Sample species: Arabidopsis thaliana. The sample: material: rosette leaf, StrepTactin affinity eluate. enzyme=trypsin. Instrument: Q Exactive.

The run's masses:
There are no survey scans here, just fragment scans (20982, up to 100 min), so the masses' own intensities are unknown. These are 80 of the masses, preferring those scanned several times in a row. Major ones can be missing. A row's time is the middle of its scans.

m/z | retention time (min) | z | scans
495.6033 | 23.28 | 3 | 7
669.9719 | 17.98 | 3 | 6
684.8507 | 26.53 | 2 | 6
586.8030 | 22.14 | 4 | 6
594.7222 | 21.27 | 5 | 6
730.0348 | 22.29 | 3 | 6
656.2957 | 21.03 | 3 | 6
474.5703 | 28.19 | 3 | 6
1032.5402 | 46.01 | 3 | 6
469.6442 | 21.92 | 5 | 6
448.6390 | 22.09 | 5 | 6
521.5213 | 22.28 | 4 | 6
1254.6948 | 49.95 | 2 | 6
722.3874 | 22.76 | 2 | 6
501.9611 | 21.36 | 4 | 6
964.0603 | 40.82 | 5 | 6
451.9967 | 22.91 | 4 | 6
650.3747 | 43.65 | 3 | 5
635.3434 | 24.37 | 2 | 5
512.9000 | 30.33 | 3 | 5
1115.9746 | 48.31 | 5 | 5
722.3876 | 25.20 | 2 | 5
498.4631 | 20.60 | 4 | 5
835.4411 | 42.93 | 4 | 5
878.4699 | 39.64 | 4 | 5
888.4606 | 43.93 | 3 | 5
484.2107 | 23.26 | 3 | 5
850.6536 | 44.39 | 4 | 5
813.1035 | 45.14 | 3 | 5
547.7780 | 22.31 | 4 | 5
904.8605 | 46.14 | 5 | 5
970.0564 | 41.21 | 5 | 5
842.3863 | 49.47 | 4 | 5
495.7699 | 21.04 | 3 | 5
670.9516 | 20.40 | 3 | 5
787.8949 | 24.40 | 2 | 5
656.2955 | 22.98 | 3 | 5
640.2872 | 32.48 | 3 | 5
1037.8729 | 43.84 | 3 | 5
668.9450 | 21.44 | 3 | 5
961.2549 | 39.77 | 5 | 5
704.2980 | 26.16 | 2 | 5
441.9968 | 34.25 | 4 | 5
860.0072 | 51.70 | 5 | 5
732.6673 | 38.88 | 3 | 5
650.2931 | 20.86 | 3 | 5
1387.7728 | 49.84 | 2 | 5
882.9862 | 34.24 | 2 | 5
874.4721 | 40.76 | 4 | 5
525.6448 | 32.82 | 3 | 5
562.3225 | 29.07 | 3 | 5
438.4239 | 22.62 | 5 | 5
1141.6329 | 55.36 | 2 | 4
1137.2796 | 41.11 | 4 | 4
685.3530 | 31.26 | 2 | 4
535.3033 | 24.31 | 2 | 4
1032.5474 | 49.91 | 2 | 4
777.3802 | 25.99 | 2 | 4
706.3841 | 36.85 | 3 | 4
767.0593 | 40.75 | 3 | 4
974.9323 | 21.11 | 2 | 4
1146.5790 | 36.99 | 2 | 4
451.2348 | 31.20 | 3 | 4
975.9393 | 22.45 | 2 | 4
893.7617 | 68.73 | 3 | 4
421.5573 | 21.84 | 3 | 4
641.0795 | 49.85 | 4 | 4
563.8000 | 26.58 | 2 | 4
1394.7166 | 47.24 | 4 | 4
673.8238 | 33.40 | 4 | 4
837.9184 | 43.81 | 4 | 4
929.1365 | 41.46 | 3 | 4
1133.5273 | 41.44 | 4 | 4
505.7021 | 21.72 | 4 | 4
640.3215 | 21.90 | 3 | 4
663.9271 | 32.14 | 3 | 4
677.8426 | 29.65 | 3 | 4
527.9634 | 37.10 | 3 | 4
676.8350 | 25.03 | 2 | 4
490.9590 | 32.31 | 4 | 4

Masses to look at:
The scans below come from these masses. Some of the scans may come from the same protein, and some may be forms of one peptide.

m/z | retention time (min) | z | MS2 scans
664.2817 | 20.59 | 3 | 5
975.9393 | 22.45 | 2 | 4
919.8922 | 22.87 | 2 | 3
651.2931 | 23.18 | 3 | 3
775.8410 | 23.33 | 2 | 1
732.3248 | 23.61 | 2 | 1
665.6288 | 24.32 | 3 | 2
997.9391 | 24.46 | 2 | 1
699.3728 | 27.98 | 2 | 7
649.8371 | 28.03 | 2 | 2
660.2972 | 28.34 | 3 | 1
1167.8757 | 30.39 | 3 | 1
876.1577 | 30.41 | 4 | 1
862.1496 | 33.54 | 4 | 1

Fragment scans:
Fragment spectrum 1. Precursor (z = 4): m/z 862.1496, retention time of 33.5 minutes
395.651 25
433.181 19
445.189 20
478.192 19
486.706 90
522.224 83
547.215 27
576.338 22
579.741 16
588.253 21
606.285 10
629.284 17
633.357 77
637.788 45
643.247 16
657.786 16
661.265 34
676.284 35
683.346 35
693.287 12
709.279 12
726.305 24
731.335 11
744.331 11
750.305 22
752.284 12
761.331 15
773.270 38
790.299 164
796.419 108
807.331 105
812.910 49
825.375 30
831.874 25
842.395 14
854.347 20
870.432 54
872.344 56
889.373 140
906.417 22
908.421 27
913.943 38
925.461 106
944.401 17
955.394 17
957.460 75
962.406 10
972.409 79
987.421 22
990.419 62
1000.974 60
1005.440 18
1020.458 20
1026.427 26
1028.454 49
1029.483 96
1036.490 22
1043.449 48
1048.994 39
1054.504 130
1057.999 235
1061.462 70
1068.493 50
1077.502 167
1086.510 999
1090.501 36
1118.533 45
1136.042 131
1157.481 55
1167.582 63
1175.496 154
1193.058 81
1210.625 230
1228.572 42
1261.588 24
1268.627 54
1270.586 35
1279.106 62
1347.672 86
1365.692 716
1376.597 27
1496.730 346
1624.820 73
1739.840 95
Leading candidate: M[+15.9949]VGENNEVTANVGGGSSSN[+0.9840]KMPTLEEYGTNLTK (99%)
From: Chaperone protein ClpC1, chloroplastic (CLPC1, Q9FI56)
Ion assignments: 576.338 y5, 633.357 y6, 796.419 y7, 925.461 y8, 1054.504 y9, 1167.582 y10, 1268.627 y11, 1365.692 y12, 683.346 y12++, 1496.730 y13, 1624.820 y14, 812.910 y14++, 1739.840 y15, 870.432 y15++, 913.943 y16++, 957.460 y17++, 1000.974 y18++, 1029.483 y19++, 1057.999 y20++, 1086.510 y21++, 1136.042 y22++, 1193.058 y23++, 1228.572 y24++, 1279.106 y25++, 433.181 b4, 547.215 b5, 661.265 b6, 790.299 b7, 889.373 b8, 990.419 b9, 1061.462 b10, 1175.496 b11, 908.421 y8-NH3, 1036.490 y9-H2O, 1347.672 y12-H2O, 1048.994 y20-H2O++, 1077.502 y21-H2O++, 1270.586 y25-NH3++, 643.247 b6-H2O, 726.305 b7-CH4SO, 773.270 b7-NH3, 825.375 b8-CH4SO, 872.344 b8-NH3, 972.409 b9-H2O, 1043.449 b10-H2O, 1157.481 b11-H2O

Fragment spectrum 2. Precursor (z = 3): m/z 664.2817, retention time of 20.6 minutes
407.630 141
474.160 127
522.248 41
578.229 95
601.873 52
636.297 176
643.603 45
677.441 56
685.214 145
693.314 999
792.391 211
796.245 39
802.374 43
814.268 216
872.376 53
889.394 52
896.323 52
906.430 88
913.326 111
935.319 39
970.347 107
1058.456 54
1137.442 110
Leading candidate: M[+15.9949]VGENNEVTANVGGGSSSNK with an aluminium ion in place of three protons (+23.958 Da); the site is not settled (40%)
From: Chaperone protein ClpC1, chloroplastic (CLPC1, Q9FI56), if the peptide is right
Ion assignments: 522.248 y5, 636.297 y7, 693.314 y8, 792.391 y9, 906.430 y10, 685.214 b6, 814.268 b7, 913.326 b8, 889.394 y10-NH3, 796.245 b7-H2O

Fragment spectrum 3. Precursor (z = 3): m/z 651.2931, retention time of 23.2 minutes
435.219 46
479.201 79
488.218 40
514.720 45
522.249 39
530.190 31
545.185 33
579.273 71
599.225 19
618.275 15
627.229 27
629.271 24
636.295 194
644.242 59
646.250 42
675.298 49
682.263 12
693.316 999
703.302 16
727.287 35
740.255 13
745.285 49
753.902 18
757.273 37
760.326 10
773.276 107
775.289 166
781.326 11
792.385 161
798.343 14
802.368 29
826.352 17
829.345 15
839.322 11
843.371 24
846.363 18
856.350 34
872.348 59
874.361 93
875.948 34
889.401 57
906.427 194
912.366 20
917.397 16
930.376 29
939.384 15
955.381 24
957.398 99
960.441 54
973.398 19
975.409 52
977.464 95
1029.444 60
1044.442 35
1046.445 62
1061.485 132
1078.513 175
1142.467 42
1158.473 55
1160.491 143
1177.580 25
Leading candidate: MVGENN[+0.9840]EVTANVGGGSSSNK (55%); else MVGEN[+0.9840]NEVTANVGGGSSSNK (40%)
Localization is not certain.
From: Chaperone protein ClpC1, chloroplastic (CLPC1, Q9FI56)
Ion assignments (top candidate): 435.219 y4, 522.249 y5, 579.273 y6, 636.295 y7, 693.316 y8, 792.385 y9, 906.427 y10, 977.464 y11, 1078.513 y12, 1177.580 y13, 646.250 b6, 775.289 b7, 874.361 b8, 975.409 b9, 1046.445 b10, 1160.491 b11, 889.401 y10-NH3, 960.441 y11-NH3, 1061.485 y12-NH3, 856.350 b8-H2O, 957.398 b9-H2O, 846.363 a8

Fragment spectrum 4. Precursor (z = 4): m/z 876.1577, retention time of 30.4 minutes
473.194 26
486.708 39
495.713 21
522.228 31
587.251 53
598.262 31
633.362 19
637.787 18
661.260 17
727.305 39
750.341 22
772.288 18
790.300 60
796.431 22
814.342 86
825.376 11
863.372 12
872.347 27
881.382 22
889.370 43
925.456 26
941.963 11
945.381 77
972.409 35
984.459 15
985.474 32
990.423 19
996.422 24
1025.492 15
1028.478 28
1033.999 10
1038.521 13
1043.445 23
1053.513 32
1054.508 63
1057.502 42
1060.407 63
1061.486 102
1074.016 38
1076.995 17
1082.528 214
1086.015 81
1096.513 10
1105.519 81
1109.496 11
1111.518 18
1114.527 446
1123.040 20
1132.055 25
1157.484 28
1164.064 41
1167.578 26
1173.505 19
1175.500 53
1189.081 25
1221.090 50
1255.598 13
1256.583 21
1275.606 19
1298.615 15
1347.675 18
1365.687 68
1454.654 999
Against scan 1, this peptide measures about 56.03 Da heavier. Recurring here: scan 1's b9, b11, y6, y7, y8, y9, y10 and y12. Shifted by that mass, divided by the ion's charge: scan 1's y16++ to 941.963, y17++ to 985.474, y19++ to 1057.502, y20++ to 1086.015, y21++ to 1114.527.
Leading candidate: M[+15.9949]VGENNEVTANVGGGSSSNK[+57.0215]MPTLEEYGTNLTK (65%)
From: Chaperone protein ClpC1, chloroplastic (CLPC1, Q9FI56), if the peptide is right
Ion assignments: 633.362 y6, 796.431 y7, 925.456 y8, 1054.508 y9, 1167.578 y10, 1365.687 y12, 941.963 y16++, 985.474 y17++, 1057.502 y19++, 1086.015 y20++, 1114.527 y21++, 1164.064 y22++, 1221.090 y23++, 1256.583 y24++, 661.260 b6, 790.300 b7, 889.370 b8, 990.423 b9, 1175.500 b11, 1347.675 y12-H2O, 1076.995 y20-H2O++, 1105.519 y21-H2O++, 1298.615 y25-NH3++, 772.288 b7-H2O, 825.376 b8-CH4SO, 872.347 b8-NH3, 972.409 b9-H2O, 1043.445 b10-H2O, 1157.484 b11-H2O, 1454.654 b28-H2O++

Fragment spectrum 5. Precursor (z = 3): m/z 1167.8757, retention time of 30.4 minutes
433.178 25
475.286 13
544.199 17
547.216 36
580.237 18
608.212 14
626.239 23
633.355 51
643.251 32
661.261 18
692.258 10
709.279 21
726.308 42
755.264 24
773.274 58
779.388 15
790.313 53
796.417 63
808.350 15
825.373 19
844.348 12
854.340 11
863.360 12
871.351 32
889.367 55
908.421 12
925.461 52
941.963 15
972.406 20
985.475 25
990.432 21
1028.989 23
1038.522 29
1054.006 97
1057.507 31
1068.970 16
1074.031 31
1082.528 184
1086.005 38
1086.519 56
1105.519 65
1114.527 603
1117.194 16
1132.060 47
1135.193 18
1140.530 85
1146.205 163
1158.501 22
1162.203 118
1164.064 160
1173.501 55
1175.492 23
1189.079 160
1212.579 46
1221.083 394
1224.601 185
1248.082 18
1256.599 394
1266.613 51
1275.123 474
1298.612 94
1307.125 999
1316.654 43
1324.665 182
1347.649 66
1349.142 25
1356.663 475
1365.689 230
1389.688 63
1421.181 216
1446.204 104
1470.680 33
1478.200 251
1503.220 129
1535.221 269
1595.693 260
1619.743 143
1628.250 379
Compared with scan 1, this peptide measures about 56.04 Da heavier. The peaks in common include scan 1's b7, b8, b9, b11, y6, y7, y8 and y12. Moved by the same mass, divided by the ion's charge: scan 1's y16++ to 941.963, y17++ to 985.475, y18++ to 1028.989, y19++ to 1057.507, y20++ to 1086.005.
Leading candidate: M[+15.9949]VGENNEVTANVGGGSSSNK[+57.0215]MPTLEEYGTNLTK (60%); else M[+15.9949]VGENNEVTANVGGGSSSNKM[+57.0215]PTLEEYGTNLTK (10%)
Localization is not certain.
From: Chaperone protein ClpC1, chloroplastic (CLPC1, Q9FI56), if the peptide is right
Ion assignments (top candidate): 475.286 y4, 633.355 y6, 796.417 y7, 925.461 y8, 1365.689 y12, 941.963 y16++, 985.475 y17++, 1028.989 y18++, 1057.507 y19++, 1086.005 y20++, 1114.527 y21++, 1164.064 y22++, 1221.083 y23++, 1256.599 y24++, 1307.125 y25++, 1356.663 y26++, 1421.181 y27++, 1478.200 y28++, 1535.221 y29++, 1628.250 y31++, 433.178 b4, 547.216 b5, 661.261 b6, 790.313 b7, 889.367 b8, 990.432 b9, 1175.492 b11, 1068.970 b21++, 779.388 y7-NH3, 908.421 y8-NH3, 1105.519 y21-H2O++, 1212.579 y23-NH3++, 1248.082 y24-NH3++, 1298.612 y25-NH3++, 1347.649 y26-H2O++, 1619.743 y31-NH3++, 643.251 b6-H2O, 726.308 b7-CH4SO, 773.274 b7-NH3, 825.373 b8-CH4SO, 871.351 b8-H2O, 972.406 b9-H2O, 1162.203 p-NH3+++

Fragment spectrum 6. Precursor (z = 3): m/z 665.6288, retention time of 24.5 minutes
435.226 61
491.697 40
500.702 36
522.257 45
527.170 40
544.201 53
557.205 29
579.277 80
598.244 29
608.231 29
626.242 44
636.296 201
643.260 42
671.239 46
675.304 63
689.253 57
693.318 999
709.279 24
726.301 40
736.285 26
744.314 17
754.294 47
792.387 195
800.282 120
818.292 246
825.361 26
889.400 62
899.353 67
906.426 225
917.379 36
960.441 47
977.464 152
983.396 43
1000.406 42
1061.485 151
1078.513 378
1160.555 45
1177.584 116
Leading candidate: [+27.9949]-M[+15.9949]VGENNEVTANVGGGSSSNK (50%)
From: Chaperone protein ClpC1, chloroplastic (CLPC1, Q9FI56), if the peptide is right
Ion assignments: 435.226 y4, 522.257 y5, 579.277 y6, 636.296 y7, 693.318 y8, 792.387 y9, 906.426 y10, 977.464 y11, 1078.513 y12, 1177.584 y13, 689.253 b6, 818.292 b7, 917.379 b8, 675.304 y8-H2O, 889.400 y10-NH3, 960.441 y11-NH3, 1061.485 y12-NH3, 1160.555 y13-NH3, 557.205 b5-H2O, 671.239 b6-H2O, 800.282 b7-H2O, 899.353 b8-H2O, 1000.406 b9-H2O

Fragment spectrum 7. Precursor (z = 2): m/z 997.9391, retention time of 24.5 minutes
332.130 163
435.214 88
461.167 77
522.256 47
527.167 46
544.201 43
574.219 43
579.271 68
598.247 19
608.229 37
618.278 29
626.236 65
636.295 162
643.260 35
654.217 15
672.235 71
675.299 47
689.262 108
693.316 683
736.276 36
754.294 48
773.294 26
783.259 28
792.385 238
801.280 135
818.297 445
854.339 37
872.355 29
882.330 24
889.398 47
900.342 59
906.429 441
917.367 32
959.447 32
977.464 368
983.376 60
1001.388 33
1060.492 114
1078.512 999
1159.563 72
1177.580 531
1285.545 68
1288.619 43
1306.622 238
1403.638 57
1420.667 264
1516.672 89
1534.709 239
Leading candidate: [+27.9949]-M[+15.9949]VGENNEVTANVGGGSSSNK (75%)
From: Chaperone protein ClpC1, chloroplastic (CLPC1, Q9FI56), if the peptide is right
Ion assignments: 522.256 y5, 579.271 y6, 636.295 y7, 693.316 y8, 792.385 y9, 906.429 y10, 977.464 y11, 1078.512 y12, 1177.580 y13, 1306.622 y14, 1420.667 y15, 1534.709 y16, 332.130 b3, 461.167 b4, 689.262 b6, 818.297 b7, 917.367 b8, 889.398 y10-NH3, 959.447 y11-H2O, 1060.492 y12-H2O, 1159.563 y13-H2O, 1288.619 y14-H2O, 1403.638 y15-NH3, 672.235 b6-NH3, 900.342 b8-NH3, 1001.388 b9-NH3, 1285.545 b12-NH3

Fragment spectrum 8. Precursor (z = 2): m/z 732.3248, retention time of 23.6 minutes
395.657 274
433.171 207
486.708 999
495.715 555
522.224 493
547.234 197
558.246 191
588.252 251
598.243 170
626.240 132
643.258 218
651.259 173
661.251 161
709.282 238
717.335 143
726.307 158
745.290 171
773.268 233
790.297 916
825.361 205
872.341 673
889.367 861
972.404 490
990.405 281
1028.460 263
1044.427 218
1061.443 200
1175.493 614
Relative to scan 1, this peptide measures about 1981.93 Da lighter. Recurring here: that scan's b4, b6, b7, b8, b9, b10 and b11.
Leading candidate: M[+15.9949]VGENNEVTANVGGG (99%)
From: Chaperone protein ClpC1, chloroplastic (CLPC1, Q9FI56)
Ion assignments: 433.171 b4, 661.251 b6, 790.297 b7, 889.367 b8, 990.405 b9, 1061.443 b10, 1175.493 b11, 558.246 y7-NH3, 643.258 b6-H2O, 773.268 b7-NH3, 825.361 b8-CH4SO, 872.341 b8-NH3, 972.404 b9-H2O, 1044.427 b10-NH3

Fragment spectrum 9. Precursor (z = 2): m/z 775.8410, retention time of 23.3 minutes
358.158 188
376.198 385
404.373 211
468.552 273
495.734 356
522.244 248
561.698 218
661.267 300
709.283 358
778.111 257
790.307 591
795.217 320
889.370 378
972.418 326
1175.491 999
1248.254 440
Relative to scan 8, this peptide measures about 87.03 Da heavier. The peaks in common include that scan's b6, b7, b8 and b11.
Leading candidate: M[+15.9949]VGENNEVTANVGGGS (80%)
From: Chaperone protein ClpC1, chloroplastic (CLPC1, Q9FI56), if the peptide is right
Ion assignments: 661.267 b6, 790.307 b7, 889.370 b8, 1175.491 b11, 972.418 b9-H2O

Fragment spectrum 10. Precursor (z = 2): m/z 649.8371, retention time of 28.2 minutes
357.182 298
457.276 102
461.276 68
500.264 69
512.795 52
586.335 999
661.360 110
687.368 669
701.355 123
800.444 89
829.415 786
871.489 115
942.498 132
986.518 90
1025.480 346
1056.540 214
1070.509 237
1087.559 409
Leading candidate: LENLGADPSNIR (90%)
From: Chaperone protein ClpC1, chloroplastic (CLPC1, Q9FI56) (or a close relative)
Ion assignments: 586.335 y5, 701.355 y6, 829.415 y8, 942.498 y9, 1056.540 y10

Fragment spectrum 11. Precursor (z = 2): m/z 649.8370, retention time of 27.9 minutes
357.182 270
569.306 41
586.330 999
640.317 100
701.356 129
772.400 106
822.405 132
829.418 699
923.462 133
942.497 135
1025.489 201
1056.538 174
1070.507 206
The same precursor as scan 10 and at about the same time. Shared peaks include that scan's y5, y6, y8, y9 and y10.
Leading candidate: LENLGADPSNIR (99%)
From: Chaperone protein ClpC1, chloroplastic (CLPC1, Q9FI56) (or a close relative)
Ion assignments: 586.330 y5, 701.356 y6, 772.400 y7, 829.418 y8, 942.497 y9, 1056.538 y10, 357.182 b3, 569.306 y5-NH3

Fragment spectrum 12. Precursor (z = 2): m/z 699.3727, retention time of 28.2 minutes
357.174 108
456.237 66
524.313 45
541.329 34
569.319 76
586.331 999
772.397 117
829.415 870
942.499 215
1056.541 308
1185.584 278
Against scan 10, the neutral mass is about 99.07 Da heavier. Recurring here: scan 10's y5, y8, y9 and y10.
Leading candidate: VLENLGADPSNIR (99%)
From: Chaperone protein ClpC1, chloroplastic (CLPC1, Q9FI56) (or a close relative)
Ion assignments: 586.331 y5, 772.397 y7, 829.415 y8, 942.499 y9, 1056.541 y10, 1185.584 y11, 357.174 int LEN

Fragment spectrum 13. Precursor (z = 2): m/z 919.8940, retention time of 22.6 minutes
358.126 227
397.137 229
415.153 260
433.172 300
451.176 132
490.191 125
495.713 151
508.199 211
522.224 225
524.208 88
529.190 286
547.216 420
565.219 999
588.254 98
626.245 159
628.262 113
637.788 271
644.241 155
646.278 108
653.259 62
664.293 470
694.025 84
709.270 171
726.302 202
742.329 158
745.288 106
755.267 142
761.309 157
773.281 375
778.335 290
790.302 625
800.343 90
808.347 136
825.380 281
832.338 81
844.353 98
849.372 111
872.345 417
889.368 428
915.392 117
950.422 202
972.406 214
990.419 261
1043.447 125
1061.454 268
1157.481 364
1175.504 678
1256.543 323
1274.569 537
Compared with scan 8, this peptide measures about 375.14 Da heavier. Recurring here: that scan's b4, b7, b8, b9, b10 and b11.
Leading candidate: M[+15.9949]VGENNEVTANVGGGSSSN (99%)
From: Chaperone protein ClpC1, chloroplastic (CLPC1, Q9FI56)
Ion assignments: 451.176 y5, 508.199 y6, 565.219 y7, 664.293 y8, 778.335 y9, 849.372 y10, 950.422 y11, 433.172 b4, 547.216 b5, 790.302 b7, 889.368 b8, 990.419 b9, 1061.454 b10, 1175.504 b11, 1274.569 b12, 490.191 y6-H2O, 646.278 y8-H2O, 761.309 y9-NH3, 832.338 y10-NH3, 644.241 b6-NH3, 726.302 b7-CH4SO, 773.281 b7-NH3, 872.345 b8-NH3, 972.406 b9-H2O, 1043.447 b10-H2O, 1157.481 b11-H2O, 1256.543 b12-H2O

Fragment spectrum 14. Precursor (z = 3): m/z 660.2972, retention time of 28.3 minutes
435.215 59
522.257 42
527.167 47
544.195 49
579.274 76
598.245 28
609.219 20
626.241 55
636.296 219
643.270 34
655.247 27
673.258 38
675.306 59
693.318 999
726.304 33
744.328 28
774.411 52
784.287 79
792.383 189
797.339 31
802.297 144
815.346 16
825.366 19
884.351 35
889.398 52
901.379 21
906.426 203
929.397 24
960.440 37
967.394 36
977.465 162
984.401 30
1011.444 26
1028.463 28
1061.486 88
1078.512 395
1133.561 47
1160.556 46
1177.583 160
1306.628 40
Leading candidate: [+27.9949]-MVGENNEVTANVGGGSSSNK (65%)
From: Chaperone protein ClpC1, chloroplastic (CLPC1, Q9FI56), if the peptide is right
Ion assignments: 435.215 y4, 522.257 y5, 579.274 y6, 636.296 y7, 693.318 y8, 792.383 y9, 906.426 y10, 977.465 y11, 1078.512 y12, 1177.583 y13, 1306.628 y14, 673.258 b6, 802.297 b7, 901.379 b8, 675.306 y8-H2O, 889.398 y10-NH3, 960.440 y11-NH3, 1061.486 y12-NH3, 1160.556 y13-NH3, 655.247 b6-H2O, 784.287 b7-H2O, 884.351 b8-NH3, 984.401 b9-H2O

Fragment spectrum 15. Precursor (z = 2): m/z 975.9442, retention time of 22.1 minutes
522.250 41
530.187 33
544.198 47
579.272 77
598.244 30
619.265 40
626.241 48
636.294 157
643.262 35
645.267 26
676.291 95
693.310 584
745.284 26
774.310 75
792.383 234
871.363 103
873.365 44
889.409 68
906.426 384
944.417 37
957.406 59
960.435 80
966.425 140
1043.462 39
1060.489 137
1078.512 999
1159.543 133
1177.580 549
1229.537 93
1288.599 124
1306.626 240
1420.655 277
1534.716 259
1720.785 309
Leading candidate: MVGENNEVTANVGGGSSSNK (99%)
From: Chaperone protein ClpC1, chloroplastic (CLPC1, Q9FI56)
Ion assignments: 522.250 y5, 579.272 y6, 636.294 y7, 693.310 y8, 792.383 y9, 906.426 y10, 1078.512 y12, 1177.580 y13, 1306.626 y14, 1420.655 y15, 1534.716 y16, 1720.785 y18, 645.267 b6, 774.310 b7, 873.365 b8, 619.265 y7-NH3, 676.291 y8-NH3, 889.409 y10-NH3, 960.435 y11-NH3, 1060.489 y12-H2O, 1288.599 y14-H2O, 957.406 b9-NH3

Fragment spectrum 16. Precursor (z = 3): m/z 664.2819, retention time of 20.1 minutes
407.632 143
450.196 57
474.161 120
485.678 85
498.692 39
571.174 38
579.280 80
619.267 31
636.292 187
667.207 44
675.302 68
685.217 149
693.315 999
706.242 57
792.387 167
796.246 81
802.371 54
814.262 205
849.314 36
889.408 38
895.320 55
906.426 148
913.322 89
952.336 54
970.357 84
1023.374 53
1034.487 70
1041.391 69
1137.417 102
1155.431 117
Leading candidate: M[+15.9949]VGENNEVTANVGGGSSSNK + an aluminium ion in place of three protons (+23.958 Da) (site open) (40%)
From: Chaperone protein ClpC1, chloroplastic (CLPC1, Q9FI56), if the peptide is right
Ion assignments: 579.280 y6, 636.292 y7, 693.315 y8, 792.387 y9, 906.426 y10, 571.174 b5, 685.217 b6, 814.262 b7, 913.322 b8, 619.267 y7-NH3, 675.302 y8-H2O, 889.408 y10-NH3, 667.207 b6-H2O, 796.246 b7-H2O, 895.320 b8-H2O

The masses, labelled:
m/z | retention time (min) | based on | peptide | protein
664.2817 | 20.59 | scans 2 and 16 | M[+15.9949]VGENNEVTANVGGGSSSNK + an aluminium ion in place of three protons (+23.958 Da) (site open) (only a guess) | CLPC1, if the peptide is right
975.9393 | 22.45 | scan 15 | MVGENNEVTANVGGGSSSNK | CLPC1
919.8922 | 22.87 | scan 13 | M[+15.9949]VGENNEVTANVGGGSSSN | CLPC1
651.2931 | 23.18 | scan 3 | MVGENN[+0.9840]EVTANVGGGSSSNK (site uncertain) | CLPC1
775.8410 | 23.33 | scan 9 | M[+15.9949]VGENNEVTANVGGGS (uncertain) | CLPC1, if the peptide is right
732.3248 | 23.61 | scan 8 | M[+15.9949]VGENNEVTANVGGG | CLPC1
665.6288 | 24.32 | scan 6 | [+27.9949]-M[+15.9949]VGENNEVTANVGGGSSSNK (uncertain) | CLPC1, if the peptide is right
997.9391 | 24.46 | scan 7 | [+27.9949]-M[+15.9949]VGENNEVTANVGGGSSSNK (uncertain) | CLPC1, if the peptide is right
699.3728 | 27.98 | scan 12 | VLENLGADPSNIR | CLPC1 (or a close relative)
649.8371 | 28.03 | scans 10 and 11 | LENLGADPSNIR | CLPC1 (or a close relative)
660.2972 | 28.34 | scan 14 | [+27.9949]-MVGENNEVTANVGGGSSSNK (uncertain) | CLPC1, if the peptide is right
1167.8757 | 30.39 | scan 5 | M[+15.9949]VGENNEVTANVGGGSSSNK[+57.0215]MPTLEEYGTNLTK (uncertain) | CLPC1, if the peptide is right
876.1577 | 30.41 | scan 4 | M[+15.9949]VGENNEVTANVGGGSSSNK[+57.0215]MPTLEEYGTNLTK (uncertain) | CLPC1, if the peptide is right
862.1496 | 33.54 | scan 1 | M[+15.9949]VGENNEVTANVGGGSSSN[+0.9840]KMPTLEEYGTNLTK | CLPC1

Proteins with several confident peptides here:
- Scans 1, 3, 8, 10, 11, 12, 13 and 15: 6 peptides of Chaperone protein ClpC1, chloroplastic (CLPC1, Q9FI56). These scans cover residues 216-228 and 234-266 of its 929 residues. 2 of the peptides could also come from a close relative. Scans 2, 4, 5, 6, 7, 9, 14 and 16 may belong here too.